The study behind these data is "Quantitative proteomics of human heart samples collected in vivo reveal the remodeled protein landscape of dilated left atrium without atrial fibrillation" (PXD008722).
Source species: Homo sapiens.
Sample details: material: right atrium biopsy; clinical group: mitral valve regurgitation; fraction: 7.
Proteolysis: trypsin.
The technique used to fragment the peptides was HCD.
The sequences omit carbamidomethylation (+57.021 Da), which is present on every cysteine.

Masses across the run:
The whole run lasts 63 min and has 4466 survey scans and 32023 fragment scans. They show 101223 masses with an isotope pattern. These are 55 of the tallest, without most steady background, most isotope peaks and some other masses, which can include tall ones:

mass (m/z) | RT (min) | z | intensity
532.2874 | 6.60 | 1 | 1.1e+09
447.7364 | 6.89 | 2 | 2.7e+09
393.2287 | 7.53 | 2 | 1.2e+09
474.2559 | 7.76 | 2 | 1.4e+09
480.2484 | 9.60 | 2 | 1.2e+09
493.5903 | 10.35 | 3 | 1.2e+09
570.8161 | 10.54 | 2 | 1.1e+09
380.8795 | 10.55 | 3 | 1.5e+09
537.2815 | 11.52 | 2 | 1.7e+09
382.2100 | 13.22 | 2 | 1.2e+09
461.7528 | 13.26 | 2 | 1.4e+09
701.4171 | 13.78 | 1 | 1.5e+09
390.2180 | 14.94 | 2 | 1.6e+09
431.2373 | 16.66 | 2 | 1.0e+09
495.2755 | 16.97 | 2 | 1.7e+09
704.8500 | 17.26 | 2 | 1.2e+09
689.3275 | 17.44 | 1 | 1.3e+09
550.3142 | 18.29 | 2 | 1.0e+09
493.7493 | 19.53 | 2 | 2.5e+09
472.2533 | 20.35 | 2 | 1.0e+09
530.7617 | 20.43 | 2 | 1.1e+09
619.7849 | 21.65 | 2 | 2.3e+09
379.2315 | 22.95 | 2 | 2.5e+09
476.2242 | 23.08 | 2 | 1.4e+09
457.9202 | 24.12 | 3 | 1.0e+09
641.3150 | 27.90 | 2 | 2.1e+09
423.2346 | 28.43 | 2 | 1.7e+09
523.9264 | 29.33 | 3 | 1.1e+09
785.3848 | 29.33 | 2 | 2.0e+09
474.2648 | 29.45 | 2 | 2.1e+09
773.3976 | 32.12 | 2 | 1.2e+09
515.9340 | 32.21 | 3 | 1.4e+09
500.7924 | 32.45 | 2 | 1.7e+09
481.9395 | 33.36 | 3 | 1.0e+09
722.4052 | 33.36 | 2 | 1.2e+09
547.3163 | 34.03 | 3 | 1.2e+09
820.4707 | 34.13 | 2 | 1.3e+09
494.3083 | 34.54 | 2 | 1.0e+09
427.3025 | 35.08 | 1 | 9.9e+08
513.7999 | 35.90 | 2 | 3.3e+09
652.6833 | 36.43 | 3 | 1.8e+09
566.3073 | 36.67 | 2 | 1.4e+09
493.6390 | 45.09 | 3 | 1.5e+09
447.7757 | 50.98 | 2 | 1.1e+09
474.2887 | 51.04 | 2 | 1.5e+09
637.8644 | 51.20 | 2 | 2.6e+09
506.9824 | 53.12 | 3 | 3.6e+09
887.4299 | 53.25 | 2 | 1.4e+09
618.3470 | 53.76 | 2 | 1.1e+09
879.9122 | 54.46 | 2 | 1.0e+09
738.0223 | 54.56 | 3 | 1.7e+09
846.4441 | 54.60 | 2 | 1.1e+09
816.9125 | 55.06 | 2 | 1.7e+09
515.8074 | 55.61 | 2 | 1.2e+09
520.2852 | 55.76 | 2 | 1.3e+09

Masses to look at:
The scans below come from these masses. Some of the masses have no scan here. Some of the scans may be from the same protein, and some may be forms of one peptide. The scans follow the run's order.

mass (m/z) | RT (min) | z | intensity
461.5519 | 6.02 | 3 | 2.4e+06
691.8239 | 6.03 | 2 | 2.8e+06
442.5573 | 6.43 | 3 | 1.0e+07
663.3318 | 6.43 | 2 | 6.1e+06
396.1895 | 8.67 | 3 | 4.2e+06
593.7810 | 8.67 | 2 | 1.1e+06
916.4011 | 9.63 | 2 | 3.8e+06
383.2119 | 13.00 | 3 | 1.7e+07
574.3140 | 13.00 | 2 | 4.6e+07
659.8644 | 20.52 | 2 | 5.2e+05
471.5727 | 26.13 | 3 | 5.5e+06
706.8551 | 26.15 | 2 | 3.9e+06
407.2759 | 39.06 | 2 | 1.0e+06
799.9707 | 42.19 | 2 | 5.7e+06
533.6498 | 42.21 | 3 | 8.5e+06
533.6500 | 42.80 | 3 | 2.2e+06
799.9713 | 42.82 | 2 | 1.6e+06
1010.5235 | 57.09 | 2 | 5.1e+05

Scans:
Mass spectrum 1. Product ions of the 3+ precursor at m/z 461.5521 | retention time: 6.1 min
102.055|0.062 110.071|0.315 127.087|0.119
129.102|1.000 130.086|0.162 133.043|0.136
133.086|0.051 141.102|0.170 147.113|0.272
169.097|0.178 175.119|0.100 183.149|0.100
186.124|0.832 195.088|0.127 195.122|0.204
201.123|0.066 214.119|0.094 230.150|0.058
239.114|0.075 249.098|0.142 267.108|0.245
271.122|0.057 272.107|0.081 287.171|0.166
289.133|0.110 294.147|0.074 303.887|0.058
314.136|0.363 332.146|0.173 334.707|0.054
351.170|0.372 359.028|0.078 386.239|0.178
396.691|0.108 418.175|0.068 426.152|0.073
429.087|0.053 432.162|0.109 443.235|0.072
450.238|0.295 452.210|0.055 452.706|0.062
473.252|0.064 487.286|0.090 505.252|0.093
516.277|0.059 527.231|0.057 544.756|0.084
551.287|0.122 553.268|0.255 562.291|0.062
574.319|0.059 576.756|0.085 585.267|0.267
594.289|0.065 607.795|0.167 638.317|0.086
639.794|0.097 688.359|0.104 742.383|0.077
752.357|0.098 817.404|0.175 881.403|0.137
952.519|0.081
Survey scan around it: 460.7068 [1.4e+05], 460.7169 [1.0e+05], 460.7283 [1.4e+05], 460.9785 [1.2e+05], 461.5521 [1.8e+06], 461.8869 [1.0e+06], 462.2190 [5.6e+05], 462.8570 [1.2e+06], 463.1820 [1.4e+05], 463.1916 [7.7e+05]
Proposed peptide: NVCKENSTVGM(+15.99)K
Confidence in the match: secure, 99%
From: Inactive ADP-ribosyltransferase ARH2 (ADPRHL1, Q8NDY3)
Peak annotations:
102.055|0.062(immonium E) 110.071|0.315(unassigned) 127.087|0.119(unassigned)
129.102|1.000(y1-18) 130.086|0.162(y1-17) 133.043|0.136(immonium C(cam))
133.086|0.051(unassigned) 141.102|0.170(unassigned) 147.113|0.272(y1)
169.097|0.178(unassigned) 175.119|0.100(unassigned) 183.149|0.100(unassigned)
186.124|0.832(a2) 195.088|0.127(unassigned) 195.122|0.204(unassigned)
201.123|0.066(unassigned) 214.119|0.094(b2) 230.150|0.058(y2-64)
239.114|0.075(unassigned) 249.098|0.142(unassigned) 267.108|0.245(unassigned)
271.122|0.057(unassigned) 272.107|0.081(unassigned) 287.171|0.166(y3-64)
289.133|0.110(unassigned) 294.147|0.074(y2) 303.887|0.058(unassigned)
314.136|0.363(unassigned) 332.146|0.173(unassigned) 334.707|0.054(unassigned)
351.170|0.372(y3) 359.028|0.078(unassigned) 386.239|0.178(y4-64)
396.691|0.108(unassigned) 418.175|0.068(int CKE) 426.152|0.073(unassigned)
429.087|0.053(unassigned) 432.162|0.109(unassigned) 443.235|0.072(unassigned)
450.238|0.295(y4) 452.210|0.055(unassigned) 452.706|0.062(unassigned)
473.252|0.064(y9-64^2) 487.286|0.090(y5-64) 505.252|0.093(y9^2)
516.277|0.059(unassigned) 527.231|0.057(unassigned) 544.756|0.084(unassigned)
551.287|0.122(y5) 553.268|0.255(y10-64^2) 562.291|0.062(unassigned)
574.319|0.059(y6-64) 576.756|0.085(y10-17^2) 585.267|0.267(y10^2)
594.289|0.065(unassigned) 607.795|0.167(unassigned) 638.317|0.086(y6)
639.794|0.097(unassigned) 688.359|0.104(y7-64) 742.383|0.077(unassigned)
752.357|0.098(y7) 817.404|0.175(y8-64) 881.403|0.137(y8)
952.519|0.081(unassigned)

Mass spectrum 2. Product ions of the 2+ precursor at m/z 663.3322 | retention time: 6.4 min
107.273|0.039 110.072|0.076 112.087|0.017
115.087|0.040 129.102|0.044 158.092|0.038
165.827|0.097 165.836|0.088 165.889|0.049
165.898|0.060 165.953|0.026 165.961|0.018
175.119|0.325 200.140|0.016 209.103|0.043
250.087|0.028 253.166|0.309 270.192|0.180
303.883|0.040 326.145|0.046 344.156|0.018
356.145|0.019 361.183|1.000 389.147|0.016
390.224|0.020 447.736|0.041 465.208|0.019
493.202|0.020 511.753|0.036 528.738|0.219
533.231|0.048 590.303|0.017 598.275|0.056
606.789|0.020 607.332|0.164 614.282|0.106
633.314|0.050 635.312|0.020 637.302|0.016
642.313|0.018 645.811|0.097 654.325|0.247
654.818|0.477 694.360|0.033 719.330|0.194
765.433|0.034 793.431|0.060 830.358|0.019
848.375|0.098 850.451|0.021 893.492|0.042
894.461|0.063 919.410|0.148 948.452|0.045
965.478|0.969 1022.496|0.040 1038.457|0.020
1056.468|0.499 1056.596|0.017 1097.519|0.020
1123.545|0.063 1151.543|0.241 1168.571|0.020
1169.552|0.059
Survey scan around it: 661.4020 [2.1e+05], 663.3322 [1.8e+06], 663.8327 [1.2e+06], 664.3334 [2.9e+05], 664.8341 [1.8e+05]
Proposed peptide: LRHAESVGDGER
Confidence in the match: secure, 99%
From: Alpha-2-macroglobulin receptor-associated protein (LRPAP1, P30533)
Peak annotations:
107.273|0.039(unassigned) 110.072|0.076(immonium H) 112.087|0.017(immonium R-17)
115.087|0.040(unassigned) 129.102|0.044(unassigned) 158.092|0.038(y1-17)
165.827|0.097(unassigned) 165.836|0.088(unassigned) 165.889|0.049(unassigned)
165.898|0.060(unassigned) 165.953|0.026(unassigned) 165.961|0.018(unassigned)
175.119|0.325(y1) 200.140|0.016(unassigned) 209.103|0.043(int HA)
250.087|0.028(unassigned) 253.166|0.309(b2-17) 270.192|0.180(b2)
303.883|0.040(unassigned) 326.145|0.046(unassigned) 344.156|0.018(y3-17)
356.145|0.019(unassigned) 361.183|1.000(y3) 389.147|0.016(unassigned)
390.224|0.020(b3-17) 447.736|0.041(unassigned) 465.208|0.019(unassigned)
493.202|0.020(unassigned) 511.753|0.036(b10^2) 528.738|0.219(y10^2)
533.231|0.048(y5) 590.303|0.017(b5-17) 598.275|0.056(y11-17^2)
606.789|0.020(y11^2) 607.332|0.164(b5) 614.282|0.106(unassigned)
633.314|0.050(unassigned) 635.312|0.020(unassigned) 637.302|0.016(unassigned)
642.313|0.018(unassigned) 645.811|0.097(unassigned) 654.325|0.247(parent-18^2)
654.818|0.477(parent-17^2) 694.360|0.033(b6) 719.330|0.194(y7)
765.433|0.034(a7) 793.431|0.060(b7) 830.358|0.019(y8-18)
848.375|0.098(y8) 850.451|0.021(b8) 893.492|0.042(unassigned)
894.461|0.063(unassigned) 919.410|0.148(y9) 948.452|0.045(b9-17)
965.478|0.969(b9) 1022.496|0.040(b10) 1038.457|0.020(y10-18)
1056.468|0.499(y10) 1056.596|0.017(unassigned) 1097.519|0.020(unassigned)
1123.545|0.063(a11) 1151.543|0.241(b11) 1168.571|0.020(unassigned)
1169.552|0.059(unassigned)

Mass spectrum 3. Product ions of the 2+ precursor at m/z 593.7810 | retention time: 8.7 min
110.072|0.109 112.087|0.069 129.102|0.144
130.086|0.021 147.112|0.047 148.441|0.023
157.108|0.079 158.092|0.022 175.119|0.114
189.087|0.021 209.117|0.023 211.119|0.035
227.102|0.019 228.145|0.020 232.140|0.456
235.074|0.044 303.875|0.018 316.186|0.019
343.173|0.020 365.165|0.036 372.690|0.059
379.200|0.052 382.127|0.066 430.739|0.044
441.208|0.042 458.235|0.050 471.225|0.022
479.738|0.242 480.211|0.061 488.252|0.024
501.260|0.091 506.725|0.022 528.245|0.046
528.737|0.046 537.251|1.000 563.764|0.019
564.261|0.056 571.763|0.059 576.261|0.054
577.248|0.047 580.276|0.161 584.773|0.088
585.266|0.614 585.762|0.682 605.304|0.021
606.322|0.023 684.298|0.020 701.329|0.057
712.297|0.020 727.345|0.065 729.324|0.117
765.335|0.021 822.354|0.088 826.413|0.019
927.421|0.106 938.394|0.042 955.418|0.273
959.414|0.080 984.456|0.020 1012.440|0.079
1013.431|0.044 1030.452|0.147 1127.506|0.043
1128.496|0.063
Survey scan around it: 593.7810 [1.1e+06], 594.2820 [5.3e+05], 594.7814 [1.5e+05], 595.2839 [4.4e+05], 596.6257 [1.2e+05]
Proposed peptide: RAHGCFPEGR
Confidence in the match: secure, 99%
From: Interferon regulatory factor 2-binding protein 2 (IRF2BP2, Q7Z5L9)
Peak annotations:
110.072|0.109(immonium H) 112.087|0.069(immonium R-17) 129.102|0.144(unassigned)
130.086|0.021(unassigned) 147.112|0.047(unassigned) 148.441|0.023(unassigned)
157.108|0.079(y1-18) 158.092|0.022(y1-17) 175.119|0.114(y1)
189.087|0.021(unassigned) 209.117|0.023(unassigned) 211.119|0.035(b2-17)
227.102|0.019(int PE) 228.145|0.020(b2) 232.140|0.456(y2)
235.074|0.044(unassigned) 303.875|0.018(unassigned) 316.186|0.019(unassigned)
343.173|0.020(y3-18) 365.165|0.036(b6^2) 372.690|0.059(unassigned)
379.200|0.052(unassigned) 382.127|0.066(unassigned) 430.739|0.044(unassigned)
441.208|0.042(y4-17) 458.235|0.050(y4) 471.225|0.022(unassigned)
479.738|0.242(unassigned) 480.211|0.061(y8^2) 488.252|0.024(unassigned)
501.260|0.091(unassigned) 506.725|0.022(b9^2) 528.245|0.046(unassigned)
528.737|0.046(unassigned) 537.251|1.000(unassigned) 563.764|0.019(unassigned)
564.261|0.056(unassigned) 571.763|0.059(unassigned) 576.261|0.054(unassigned)
577.248|0.047(unassigned) 580.276|0.161(unassigned) 584.773|0.088(parent-18^2)
585.266|0.614(parent-17^2) 585.762|0.682(unassigned) 605.304|0.021(y5)
606.322|0.023(unassigned) 684.298|0.020(unassigned) 701.329|0.057(a6)
712.297|0.020(b6-17) 727.345|0.065(unassigned) 729.324|0.117(b6)
765.335|0.021(y6) 822.354|0.088(y7) 826.413|0.019(unassigned)
927.421|0.106(a8) 938.394|0.042(b8-17) 955.418|0.273(b8)
959.414|0.080(y8) 984.456|0.020(unassigned) 1012.440|0.079(b9)
1013.431|0.044(y9-17) 1030.452|0.147(y9) 1127.506|0.043(unassigned)
1128.496|0.063(unassigned)

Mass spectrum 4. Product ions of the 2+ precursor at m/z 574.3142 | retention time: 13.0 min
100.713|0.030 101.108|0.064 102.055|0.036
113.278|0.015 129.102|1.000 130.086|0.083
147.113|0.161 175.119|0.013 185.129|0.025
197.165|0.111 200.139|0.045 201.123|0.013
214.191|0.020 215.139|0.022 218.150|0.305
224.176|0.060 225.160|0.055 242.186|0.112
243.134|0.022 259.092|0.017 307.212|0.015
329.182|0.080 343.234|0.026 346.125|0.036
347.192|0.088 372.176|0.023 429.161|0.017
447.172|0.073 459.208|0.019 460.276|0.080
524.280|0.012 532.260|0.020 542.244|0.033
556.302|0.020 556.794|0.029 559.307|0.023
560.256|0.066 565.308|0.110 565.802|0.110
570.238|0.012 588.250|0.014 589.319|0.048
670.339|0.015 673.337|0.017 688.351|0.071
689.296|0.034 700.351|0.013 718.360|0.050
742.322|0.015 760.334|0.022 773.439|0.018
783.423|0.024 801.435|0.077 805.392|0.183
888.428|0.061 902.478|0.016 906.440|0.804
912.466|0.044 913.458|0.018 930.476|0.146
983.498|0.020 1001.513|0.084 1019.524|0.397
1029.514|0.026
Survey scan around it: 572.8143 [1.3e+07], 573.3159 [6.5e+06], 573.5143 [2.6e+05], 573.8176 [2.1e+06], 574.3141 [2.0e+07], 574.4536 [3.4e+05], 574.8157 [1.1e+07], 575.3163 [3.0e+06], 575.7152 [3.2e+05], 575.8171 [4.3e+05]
Proposed peptide: KLTSEEIEAK
Confidence in the match: secure, 99%
From: Cullin-5 (CUL5, Q93034)
Peak annotations:
100.713|0.030(unassigned) 101.108|0.064(a1) 102.055|0.036(immonium E)
113.278|0.015(unassigned) 129.102|1.000(y1-18) 130.086|0.083(y1-17)
147.113|0.161(y1) 175.119|0.013(unassigned) 185.129|0.025(unassigned)
197.165|0.111(unassigned) 200.139|0.045(y2-18) 201.123|0.013(y2-17)
214.191|0.020(a2) 215.139|0.022(int LT) 218.150|0.305(y2)
224.176|0.060(b2-18) 225.160|0.055(b2-17) 242.186|0.112(b2)
243.134|0.022(int EI) 259.092|0.017(int EE) 307.212|0.015(unassigned)
329.182|0.080(y3-18) 343.234|0.026(b3) 346.125|0.036(int SEE)
347.192|0.088(y3) 372.176|0.023(int EEI) 429.161|0.017(unassigned)
447.172|0.073(int TSEE) 459.208|0.019(int SEEI) 460.276|0.080(y4)
524.280|0.012(unassigned) 532.260|0.020(unassigned) 542.244|0.033(unassigned)
556.302|0.020(unassigned) 556.794|0.029(unassigned) 559.307|0.023(b5)
560.256|0.066(unassigned) 565.308|0.110(parent-18^2) 565.802|0.110(parent-17^2)
570.238|0.012(unassigned) 588.250|0.014(unassigned) 589.319|0.048(y5)
670.339|0.015(b6-18) 673.337|0.017(unassigned) 688.351|0.071(b6)
689.296|0.034(unassigned) 700.351|0.013(y6-18) 718.360|0.050(y6)
742.322|0.015(unassigned) 760.334|0.022(unassigned) 773.439|0.018(a7)
783.423|0.024(b7-18) 801.435|0.077(b7) 805.392|0.183(y7)
888.428|0.061(y8-18) 902.478|0.016(a8) 906.440|0.804(y8)
912.466|0.044(b8-18) 913.458|0.018(b8-17) 930.476|0.146(b8)
983.498|0.020(b9-18) 1001.513|0.084(b9) 1019.524|0.397(y9)
1029.514|0.026(unassigned)

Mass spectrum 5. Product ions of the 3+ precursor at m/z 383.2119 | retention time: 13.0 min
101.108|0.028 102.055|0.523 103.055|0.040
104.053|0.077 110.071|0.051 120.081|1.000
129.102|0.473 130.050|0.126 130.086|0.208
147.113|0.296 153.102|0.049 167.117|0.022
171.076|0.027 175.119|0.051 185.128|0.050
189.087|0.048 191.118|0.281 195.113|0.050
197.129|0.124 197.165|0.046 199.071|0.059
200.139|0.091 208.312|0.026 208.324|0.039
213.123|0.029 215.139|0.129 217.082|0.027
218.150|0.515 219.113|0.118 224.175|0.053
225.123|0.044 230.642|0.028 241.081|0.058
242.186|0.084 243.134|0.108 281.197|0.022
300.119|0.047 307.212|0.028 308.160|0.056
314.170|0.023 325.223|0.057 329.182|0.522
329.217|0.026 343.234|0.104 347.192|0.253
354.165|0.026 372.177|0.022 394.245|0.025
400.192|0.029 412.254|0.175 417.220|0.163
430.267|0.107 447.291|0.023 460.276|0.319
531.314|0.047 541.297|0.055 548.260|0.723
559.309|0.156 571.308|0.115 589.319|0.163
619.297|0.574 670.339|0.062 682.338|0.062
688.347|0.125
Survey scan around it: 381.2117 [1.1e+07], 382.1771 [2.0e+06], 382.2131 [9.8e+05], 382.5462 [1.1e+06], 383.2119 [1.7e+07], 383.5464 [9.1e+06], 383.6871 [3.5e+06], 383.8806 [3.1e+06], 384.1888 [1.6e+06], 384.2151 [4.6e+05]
The same neutral mass as scan 4, at another charge and at about the same time. The peaks in common include scan 4's b3, b5, b6, y1, y2, y3, y4 and y5.
Proposed peptide: KLTSEEIEAK
Confidence in the match: secure, 99%
From: Cullin-5 (CUL5, Q93034)
Peak annotations:
101.108|0.028(a1) 102.055|0.523(immonium E) 103.055|0.040(unassigned)
104.053|0.077(unassigned) 110.071|0.051(unassigned) 120.081|1.000(unassigned)
129.102|0.473(y1-18) 130.050|0.126(unassigned) 130.086|0.208(y1-17)
147.113|0.296(y1) 153.102|0.049(unassigned) 167.117|0.022(unassigned)
171.076|0.027(unassigned) 175.119|0.051(unassigned) 185.128|0.050(unassigned)
189.087|0.048(unassigned) 191.118|0.281(unassigned) 195.113|0.050(unassigned)
197.129|0.124(unassigned) 197.165|0.046(unassigned) 199.071|0.059(unassigned)
200.139|0.091(y2-18) 208.312|0.026(unassigned) 208.324|0.039(unassigned)
213.123|0.029(unassigned) 215.139|0.129(unassigned) 217.082|0.027(unassigned)
218.150|0.515(y2) 219.113|0.118(unassigned) 224.175|0.053(b2-18)
225.123|0.044(unassigned) 230.642|0.028(y4^2) 241.081|0.058(unassigned)
242.186|0.084(b2) 243.134|0.108(unassigned) 281.197|0.022(unassigned)
300.119|0.047(unassigned) 307.212|0.028(unassigned) 308.160|0.056(unassigned)
314.170|0.023(int IEA) 325.223|0.057(b3-18) 329.182|0.522(y3-18)
329.217|0.026(unassigned) 343.234|0.104(b3) 347.192|0.253(y3)
354.165|0.026(int EEI-18) 372.177|0.022(int EEI) 394.245|0.025(unassigned)
400.192|0.029(unassigned) 412.254|0.175(b4-18) 417.220|0.163(unassigned)
430.267|0.107(b4) 447.291|0.023(unassigned) 460.276|0.319(y4)
531.314|0.047(a5) 541.297|0.055(b5-18) 548.260|0.723(unassigned)
559.309|0.156(b5) 571.308|0.115(y5-18) 589.319|0.163(y5)
619.297|0.574(unassigned) 670.339|0.062(b6-18) 682.338|0.062(unassigned)
688.347|0.125(b6)

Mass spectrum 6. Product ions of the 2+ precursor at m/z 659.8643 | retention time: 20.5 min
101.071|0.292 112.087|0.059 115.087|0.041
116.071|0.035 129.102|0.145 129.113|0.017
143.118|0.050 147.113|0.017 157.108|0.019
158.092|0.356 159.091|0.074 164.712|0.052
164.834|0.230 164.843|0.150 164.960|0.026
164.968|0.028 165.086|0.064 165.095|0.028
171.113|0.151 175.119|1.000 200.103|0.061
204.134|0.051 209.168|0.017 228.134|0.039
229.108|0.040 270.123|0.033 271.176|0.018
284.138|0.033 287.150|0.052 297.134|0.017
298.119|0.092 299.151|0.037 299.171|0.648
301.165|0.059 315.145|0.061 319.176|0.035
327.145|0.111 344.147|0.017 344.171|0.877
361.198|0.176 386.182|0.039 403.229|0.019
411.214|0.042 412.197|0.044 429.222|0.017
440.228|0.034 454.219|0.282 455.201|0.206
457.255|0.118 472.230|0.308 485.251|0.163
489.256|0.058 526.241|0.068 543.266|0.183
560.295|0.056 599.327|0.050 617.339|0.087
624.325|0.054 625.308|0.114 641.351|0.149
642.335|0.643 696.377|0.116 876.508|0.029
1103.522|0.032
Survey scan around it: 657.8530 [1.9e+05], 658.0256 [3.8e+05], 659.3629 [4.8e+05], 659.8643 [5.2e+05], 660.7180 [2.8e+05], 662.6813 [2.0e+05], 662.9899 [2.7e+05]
Proposed peptide: no confident match

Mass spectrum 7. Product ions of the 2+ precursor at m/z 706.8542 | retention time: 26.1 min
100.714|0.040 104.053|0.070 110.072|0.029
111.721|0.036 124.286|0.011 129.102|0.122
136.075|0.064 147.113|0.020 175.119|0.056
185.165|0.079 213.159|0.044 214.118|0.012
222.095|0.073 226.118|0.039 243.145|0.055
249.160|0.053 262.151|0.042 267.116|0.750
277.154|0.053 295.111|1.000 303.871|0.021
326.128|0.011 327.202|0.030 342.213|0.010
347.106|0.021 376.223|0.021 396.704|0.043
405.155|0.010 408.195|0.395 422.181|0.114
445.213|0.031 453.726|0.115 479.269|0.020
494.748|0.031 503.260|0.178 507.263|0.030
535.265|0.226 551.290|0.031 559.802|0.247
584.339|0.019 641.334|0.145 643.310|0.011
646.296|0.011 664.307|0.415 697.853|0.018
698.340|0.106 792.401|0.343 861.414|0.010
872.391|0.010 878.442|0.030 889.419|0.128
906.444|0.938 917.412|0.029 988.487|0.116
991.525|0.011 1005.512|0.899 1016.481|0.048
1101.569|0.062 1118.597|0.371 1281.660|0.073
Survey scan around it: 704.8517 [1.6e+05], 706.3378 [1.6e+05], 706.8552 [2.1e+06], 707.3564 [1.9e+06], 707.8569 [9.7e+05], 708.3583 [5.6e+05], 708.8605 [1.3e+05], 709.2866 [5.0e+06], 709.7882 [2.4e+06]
Proposed peptide: MYIVNKEICSR
Confidence in the match: secure, 99%
From: Microfibrillar-associated protein 5 (MFAP5, Q13361)
Peak annotations:
100.714|0.040(unassigned) 104.053|0.070(immonium M) 110.072|0.029(unassigned)
111.721|0.036(unassigned) 124.286|0.011(unassigned) 129.102|0.122(unassigned)
136.075|0.064(immonium Y) 147.113|0.020(unassigned) 175.119|0.056(y1)
185.165|0.079(int IV-28) 213.159|0.044(int IV) 214.118|0.012(int VN)
222.095|0.073(unassigned) 226.118|0.039(unassigned) 243.145|0.055(int NK)
249.160|0.053(int YI-28) 262.151|0.042(y2) 267.116|0.750(a2)
277.154|0.053(int YI) 295.111|1.000(b2) 303.871|0.021(unassigned)
326.128|0.011(unassigned) 327.202|0.030(int IVN) 342.213|0.010(int VNK)
347.106|0.021(unassigned) 376.223|0.021(int YIV) 396.704|0.043(y6^2)
405.155|0.010(y3-17) 408.195|0.395(b3) 422.181|0.114(y3)
445.213|0.031(y7-17^2) 453.726|0.115(y7^2) 479.269|0.020(a4)
494.748|0.031(y8-17^2) 503.260|0.178(y8^2) 507.263|0.030(b4)
535.265|0.226(y4) 551.290|0.031(y9-17^2) 559.802|0.247(y9^2)
584.339|0.019(unassigned) 641.334|0.145(y10^2) 643.310|0.011(unassigned)
646.296|0.011(y5-18) 664.307|0.415(y5) 697.853|0.018(parent-18^2)
698.340|0.106(parent-17^2) 792.401|0.343(y6) 861.414|0.010(b7-17)
872.391|0.010(unassigned) 878.442|0.030(b7) 889.419|0.128(y7-17)
906.444|0.938(y7) 917.412|0.029(unassigned) 988.487|0.116(y8-17)
991.525|0.011(b8) 1005.512|0.899(y8) 1016.481|0.048(unassigned)
1101.569|0.062(y9-17) 1118.597|0.371(y9) 1281.660|0.073(y10)

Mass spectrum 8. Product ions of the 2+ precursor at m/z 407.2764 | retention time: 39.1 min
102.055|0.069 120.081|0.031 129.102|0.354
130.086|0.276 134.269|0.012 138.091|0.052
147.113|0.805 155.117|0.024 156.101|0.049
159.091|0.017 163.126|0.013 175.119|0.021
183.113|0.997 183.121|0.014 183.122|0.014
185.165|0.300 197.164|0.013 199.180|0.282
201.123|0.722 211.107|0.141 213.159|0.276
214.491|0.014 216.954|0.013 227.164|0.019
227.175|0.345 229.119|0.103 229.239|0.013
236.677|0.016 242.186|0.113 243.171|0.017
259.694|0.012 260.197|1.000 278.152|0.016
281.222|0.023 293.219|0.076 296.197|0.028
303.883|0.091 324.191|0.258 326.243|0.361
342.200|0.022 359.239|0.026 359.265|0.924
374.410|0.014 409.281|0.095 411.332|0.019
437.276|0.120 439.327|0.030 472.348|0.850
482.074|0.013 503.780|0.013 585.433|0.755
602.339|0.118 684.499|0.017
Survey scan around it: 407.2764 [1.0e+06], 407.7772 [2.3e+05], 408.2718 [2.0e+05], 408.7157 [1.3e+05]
Proposed peptide: EVLLVLK
Confidence in the match: secure, 99%
From: Cullin-5 (CUL5, Q93034)
Peak annotations:
102.055|0.069(a1) 120.081|0.031(unassigned) 129.102|0.354(y1-18)
130.086|0.276(y1-17) 134.269|0.012(unassigned) 138.091|0.052(unassigned)
147.113|0.805(y1) 155.117|0.024(unassigned) 156.101|0.049(unassigned)
159.091|0.017(unassigned) 163.126|0.013(unassigned) 175.119|0.021(unassigned)
183.113|0.997(unassigned) 183.121|0.014(unassigned) 183.122|0.014(unassigned)
185.165|0.300(int VL-28) 197.164|0.013(unassigned) 199.180|0.282(int LL-28)
201.123|0.722(a2) 211.107|0.141(b2-18) 213.159|0.276(int VL)
214.491|0.014(unassigned) 216.954|0.013(unassigned) 227.164|0.019(unassigned)
227.175|0.345(int LL) 229.119|0.103(b2) 229.239|0.013(unassigned)
236.677|0.016(y4^2) 242.186|0.113(y2-18) 243.171|0.017(y2-17)
259.694|0.012(unassigned) 260.197|1.000(y2) 278.152|0.016(unassigned)
281.222|0.023(unassigned) 293.219|0.076(y5^2) 296.197|0.028(unassigned)
303.883|0.091(unassigned) 324.191|0.258(b3-18) 326.243|0.361(int VLL)
342.200|0.022(b3) 359.239|0.026(unassigned) 359.265|0.924(y3)
374.410|0.014(unassigned) 409.281|0.095(unassigned) 411.332|0.019(unassigned)
437.276|0.120(b4-18) 439.327|0.030(int LLVL) 472.348|0.850(y4)
482.074|0.013(unassigned) 503.780|0.013(unassigned) 585.433|0.755(y5)
602.339|0.118(unassigned) 684.499|0.017(y6)

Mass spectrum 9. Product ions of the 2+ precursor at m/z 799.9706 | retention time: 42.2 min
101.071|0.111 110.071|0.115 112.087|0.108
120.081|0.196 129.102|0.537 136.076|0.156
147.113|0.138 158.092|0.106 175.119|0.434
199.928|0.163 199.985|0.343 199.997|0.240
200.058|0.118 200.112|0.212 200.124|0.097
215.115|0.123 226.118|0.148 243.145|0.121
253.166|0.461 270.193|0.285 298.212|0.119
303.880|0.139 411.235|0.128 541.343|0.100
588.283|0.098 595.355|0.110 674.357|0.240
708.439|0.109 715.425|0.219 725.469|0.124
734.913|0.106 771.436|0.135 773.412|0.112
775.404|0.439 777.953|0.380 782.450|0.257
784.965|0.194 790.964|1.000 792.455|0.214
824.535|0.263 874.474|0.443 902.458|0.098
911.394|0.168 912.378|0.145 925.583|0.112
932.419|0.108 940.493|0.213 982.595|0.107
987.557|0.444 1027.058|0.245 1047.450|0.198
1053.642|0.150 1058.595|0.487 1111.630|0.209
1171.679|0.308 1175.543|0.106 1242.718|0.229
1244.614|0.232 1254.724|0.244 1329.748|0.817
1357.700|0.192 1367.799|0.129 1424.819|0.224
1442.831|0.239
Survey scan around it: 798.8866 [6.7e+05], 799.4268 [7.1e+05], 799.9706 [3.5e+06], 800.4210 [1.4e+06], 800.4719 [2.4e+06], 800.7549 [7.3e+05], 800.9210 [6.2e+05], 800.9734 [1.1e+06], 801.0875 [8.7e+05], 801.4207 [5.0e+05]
Proposed peptide: LRSALALVTGAGSGIGR
Confidence in the match: secure, 99%
From: (3R)-3-hydroxyacyl-CoA dehydrogenase (HSD17B8, Q92506)
Peak annotations:
101.071|0.111(unassigned) 110.071|0.115(unassigned) 112.087|0.108(immonium R-17)
120.081|0.196(unassigned) 129.102|0.537(unassigned) 136.076|0.156(unassigned)
147.113|0.138(unassigned) 158.092|0.106(y1-17) 175.119|0.434(y1)
199.928|0.163(unassigned) 199.985|0.343(unassigned) 199.997|0.240(unassigned)
200.058|0.118(unassigned) 200.112|0.212(unassigned) 200.124|0.097(unassigned)
215.115|0.123(y2-17) 226.118|0.148(unassigned) 243.145|0.121(unassigned)
253.166|0.461(b2-17) 270.193|0.285(b2) 298.212|0.119(int LAL)
303.880|0.139(unassigned) 411.235|0.128(b4-17) 541.343|0.100(b5)
588.283|0.098(unassigned) 595.355|0.110(b6-17) 674.357|0.240(y8)
708.439|0.109(b7-17) 715.425|0.219(unassigned) 725.469|0.124(b7)
734.913|0.106(y16-17^2) 771.436|0.135(unassigned) 773.412|0.112(unassigned)
775.404|0.439(y9) 777.953|0.380(unassigned) 782.450|0.257(unassigned)
784.965|0.194(unassigned) 790.964|1.000(parent-18^2) 792.455|0.214(unassigned)
824.535|0.263(b8) 874.474|0.443(y10) 902.458|0.098(unassigned)
911.394|0.168(unassigned) 912.378|0.145(unassigned) 925.583|0.112(b9)
932.419|0.108(unassigned) 940.493|0.213(unassigned) 982.595|0.107(b10)
987.557|0.444(y11) 1027.058|0.245(unassigned) 1047.450|0.198(unassigned)
1053.642|0.150(b11) 1058.595|0.487(y12) 1111.630|0.209(unassigned)
1171.679|0.308(y13) 1175.543|0.106(unassigned) 1242.718|0.229(y14)
1244.614|0.232(unassigned) 1254.724|0.244(b14) 1329.748|0.817(y15)
1357.700|0.192(unassigned) 1367.799|0.129(b15) 1424.819|0.224(b16)
1442.831|0.239(unassigned)

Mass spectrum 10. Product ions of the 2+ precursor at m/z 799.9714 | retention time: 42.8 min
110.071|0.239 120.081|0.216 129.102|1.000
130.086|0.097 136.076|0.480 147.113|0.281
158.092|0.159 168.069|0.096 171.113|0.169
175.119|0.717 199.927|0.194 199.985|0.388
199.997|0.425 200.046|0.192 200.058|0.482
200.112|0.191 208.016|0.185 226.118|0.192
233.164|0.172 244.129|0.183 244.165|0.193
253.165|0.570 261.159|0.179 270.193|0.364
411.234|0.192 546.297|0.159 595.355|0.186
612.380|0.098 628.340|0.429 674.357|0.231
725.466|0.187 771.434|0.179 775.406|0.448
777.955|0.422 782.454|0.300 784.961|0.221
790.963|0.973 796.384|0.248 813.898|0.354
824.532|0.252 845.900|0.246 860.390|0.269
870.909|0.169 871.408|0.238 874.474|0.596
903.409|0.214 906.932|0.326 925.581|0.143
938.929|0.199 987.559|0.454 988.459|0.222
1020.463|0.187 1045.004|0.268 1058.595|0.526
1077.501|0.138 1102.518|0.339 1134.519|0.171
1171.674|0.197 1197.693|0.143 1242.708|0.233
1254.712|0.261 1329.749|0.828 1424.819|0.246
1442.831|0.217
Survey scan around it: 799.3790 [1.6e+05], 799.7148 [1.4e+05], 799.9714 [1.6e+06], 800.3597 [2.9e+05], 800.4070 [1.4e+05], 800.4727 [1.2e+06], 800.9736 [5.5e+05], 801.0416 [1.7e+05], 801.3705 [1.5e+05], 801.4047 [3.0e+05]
Same precursor as scan 9. Recurring here: scan 9's y8, y9, y10, y11, y12, y13, y14 and y15.
Proposed peptide: LRSALALVTGAGSGIGR
Confidence in the match: secure, 99%
From: (3R)-3-hydroxyacyl-CoA dehydrogenase (HSD17B8, Q92506)
Peak annotations:
110.071|0.239(unassigned) 120.081|0.216(unassigned) 129.102|1.000(unassigned)
130.086|0.097(unassigned) 136.076|0.480(unassigned) 147.113|0.281(unassigned)
158.092|0.159(y1-17) 168.069|0.096(unassigned) 171.113|0.169(int GI)
175.119|0.717(y1) 199.927|0.194(unassigned) 199.985|0.388(unassigned)
199.997|0.425(unassigned) 200.046|0.192(unassigned) 200.058|0.482(unassigned)
200.112|0.191(unassigned) 208.016|0.185(unassigned) 226.118|0.192(unassigned)
233.164|0.172(unassigned) 244.129|0.183(unassigned) 244.165|0.193(unassigned)
253.165|0.570(b2-17) 261.159|0.179(unassigned) 270.193|0.364(b2)
411.234|0.192(b4-17) 546.297|0.159(y6) 595.355|0.186(b6-17)
612.380|0.098(b6) 628.340|0.429(unassigned) 674.357|0.231(y8)
725.466|0.187(b7) 771.434|0.179(unassigned) 775.406|0.448(y9)
777.955|0.422(unassigned) 782.454|0.300(unassigned) 784.961|0.221(unassigned)
790.963|0.973(parent-18^2) 796.384|0.248(unassigned) 813.898|0.354(unassigned)
824.532|0.252(b8) 845.900|0.246(unassigned) 860.390|0.269(unassigned)
870.909|0.169(unassigned) 871.408|0.238(unassigned) 874.474|0.596(y10)
903.409|0.214(unassigned) 906.932|0.326(unassigned) 925.581|0.143(b9)
938.929|0.199(unassigned) 987.559|0.454(y11) 988.459|0.222(unassigned)
1020.463|0.187(unassigned) 1045.004|0.268(unassigned) 1058.595|0.526(y12)
1077.501|0.138(unassigned) 1102.518|0.339(unassigned) 1134.519|0.171(unassigned)
1171.674|0.197(y13) 1197.693|0.143(b13) 1242.708|0.233(y14)
1254.712|0.261(b14) 1329.749|0.828(y15) 1424.819|0.246(b16)
1442.831|0.217(unassigned)

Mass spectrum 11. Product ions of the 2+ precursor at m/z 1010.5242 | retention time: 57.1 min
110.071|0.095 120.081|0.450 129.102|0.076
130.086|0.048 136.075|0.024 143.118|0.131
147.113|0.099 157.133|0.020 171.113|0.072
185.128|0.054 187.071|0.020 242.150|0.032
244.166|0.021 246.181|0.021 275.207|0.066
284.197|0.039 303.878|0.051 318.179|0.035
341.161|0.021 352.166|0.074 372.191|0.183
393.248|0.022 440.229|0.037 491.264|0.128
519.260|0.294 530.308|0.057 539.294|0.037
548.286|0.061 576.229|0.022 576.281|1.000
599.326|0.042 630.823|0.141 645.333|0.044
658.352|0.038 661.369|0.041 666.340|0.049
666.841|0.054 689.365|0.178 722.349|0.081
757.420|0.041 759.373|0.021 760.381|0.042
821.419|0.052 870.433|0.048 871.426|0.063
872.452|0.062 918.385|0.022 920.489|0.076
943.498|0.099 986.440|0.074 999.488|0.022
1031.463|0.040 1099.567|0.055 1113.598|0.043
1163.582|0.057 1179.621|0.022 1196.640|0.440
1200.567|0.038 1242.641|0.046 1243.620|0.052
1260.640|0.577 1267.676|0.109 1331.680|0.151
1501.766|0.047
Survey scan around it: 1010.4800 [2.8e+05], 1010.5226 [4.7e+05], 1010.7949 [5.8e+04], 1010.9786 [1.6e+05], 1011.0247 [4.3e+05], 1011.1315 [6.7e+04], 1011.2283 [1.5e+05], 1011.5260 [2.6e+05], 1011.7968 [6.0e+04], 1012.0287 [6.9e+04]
Proposed peptide: (-17.03)-QIFFGLAPGWVVNM(+15.99)ADKK
Confidence in the match: secure, 99%
From: Large ribosomal subunit protein uL15m (MRPL15, Q9P015)
Peak annotations:
110.071|0.095(unassigned) 120.081|0.450(immonium F) 129.102|0.076(y1-18)
130.086|0.048(y1-17) 136.075|0.024(unassigned) 143.118|0.131(int GL-28)
147.113|0.099(y1) 157.133|0.020(int LA-28) 171.113|0.072(int GL)
185.128|0.054(int LA) 187.071|0.020(int AD) 242.150|0.032(int GLA)
244.166|0.021(unassigned) 246.181|0.021(unassigned) 275.207|0.066(y2)
284.197|0.039(unassigned) 303.878|0.051(unassigned) 318.179|0.035(int FGL)
341.161|0.021(int PGW) 352.166|0.074(int FFG) 372.191|0.183(b3)
393.248|0.022(unassigned) 440.229|0.037(int PGWV) 491.264|0.128(a4)
519.260|0.294(b4) 530.308|0.057(unassigned) 539.294|0.037(int PGWVV)
548.286|0.061(a5) 576.229|0.022(unassigned) 576.281|1.000(b5)
599.326|0.042(unassigned) 630.823|0.141(y11^2) 645.333|0.044(unassigned)
658.352|0.038(y6-64) 661.369|0.041(a6) 666.340|0.049(y12^2)
666.841|0.054(y12^2 isotope) 689.365|0.178(b6) 722.349|0.081(y6)
757.420|0.041(y7-64) 759.373|0.021(unassigned) 760.381|0.042(unassigned)
821.419|0.052(y7) 870.433|0.048(unassigned) 871.426|0.063(unassigned)
872.452|0.062(unassigned) 918.385|0.022(unassigned) 920.489|0.076(y8)
943.498|0.099(unassigned) 986.440|0.074(unassigned) 999.488|0.022(unassigned)
1031.463|0.040(unassigned) 1099.567|0.055(unassigned) 1113.598|0.043(unassigned)
1163.582|0.057(y10) 1179.621|0.022(unassigned) 1196.640|0.440(y11-64)
1200.567|0.038(unassigned) 1242.641|0.046(unassigned) 1243.620|0.052(y11-17)
1260.640|0.577(y11) 1267.676|0.109(y12-64) 1331.680|0.151(y12)
1501.766|0.047(unassigned)

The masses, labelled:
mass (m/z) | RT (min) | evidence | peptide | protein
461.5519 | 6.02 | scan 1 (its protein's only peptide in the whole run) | NVCKENSTVGM(+15.99)K | ADPRHL1 (rests on one peptide)
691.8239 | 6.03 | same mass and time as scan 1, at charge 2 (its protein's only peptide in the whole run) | NVCKENSTVGM(+15.99)K | ADPRHL1 (rests on one peptide)
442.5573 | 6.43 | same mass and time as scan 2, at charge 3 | LRHAESVGDGER | LRPAP1
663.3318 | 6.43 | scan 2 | LRHAESVGDGER | LRPAP1
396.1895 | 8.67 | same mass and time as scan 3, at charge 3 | RAHGCFPEGR | IRF2BP2
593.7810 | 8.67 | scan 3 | RAHGCFPEGR | IRF2BP2
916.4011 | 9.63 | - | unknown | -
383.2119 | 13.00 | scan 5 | KLTSEEIEAK | CUL5
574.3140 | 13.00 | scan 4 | KLTSEEIEAK | CUL5
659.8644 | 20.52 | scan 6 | unknown | -
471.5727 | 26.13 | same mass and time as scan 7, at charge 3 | MYIVNKEICSR | MFAP5
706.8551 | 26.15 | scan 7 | MYIVNKEICSR | MFAP5
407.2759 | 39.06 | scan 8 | EVLLVLK | CUL5
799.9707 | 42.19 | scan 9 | LRSALALVTGAGSGIGR | HSD17B8
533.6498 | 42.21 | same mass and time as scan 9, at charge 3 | LRSALALVTGAGSGIGR | HSD17B8
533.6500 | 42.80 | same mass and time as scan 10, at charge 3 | LRSALALVTGAGSGIGR | HSD17B8
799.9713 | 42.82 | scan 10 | LRSALALVTGAGSGIGR | HSD17B8
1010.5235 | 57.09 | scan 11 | (-17.03)-QIFFGLAPGWVVNM(+15.99)ADKK | MRPL15

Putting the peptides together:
- Scans 4, 5 and 8: 2 peptides of Cullin-5 (CUL5, Q93034). These scans cover residues 424-433 and 436-442 of its 780 residues.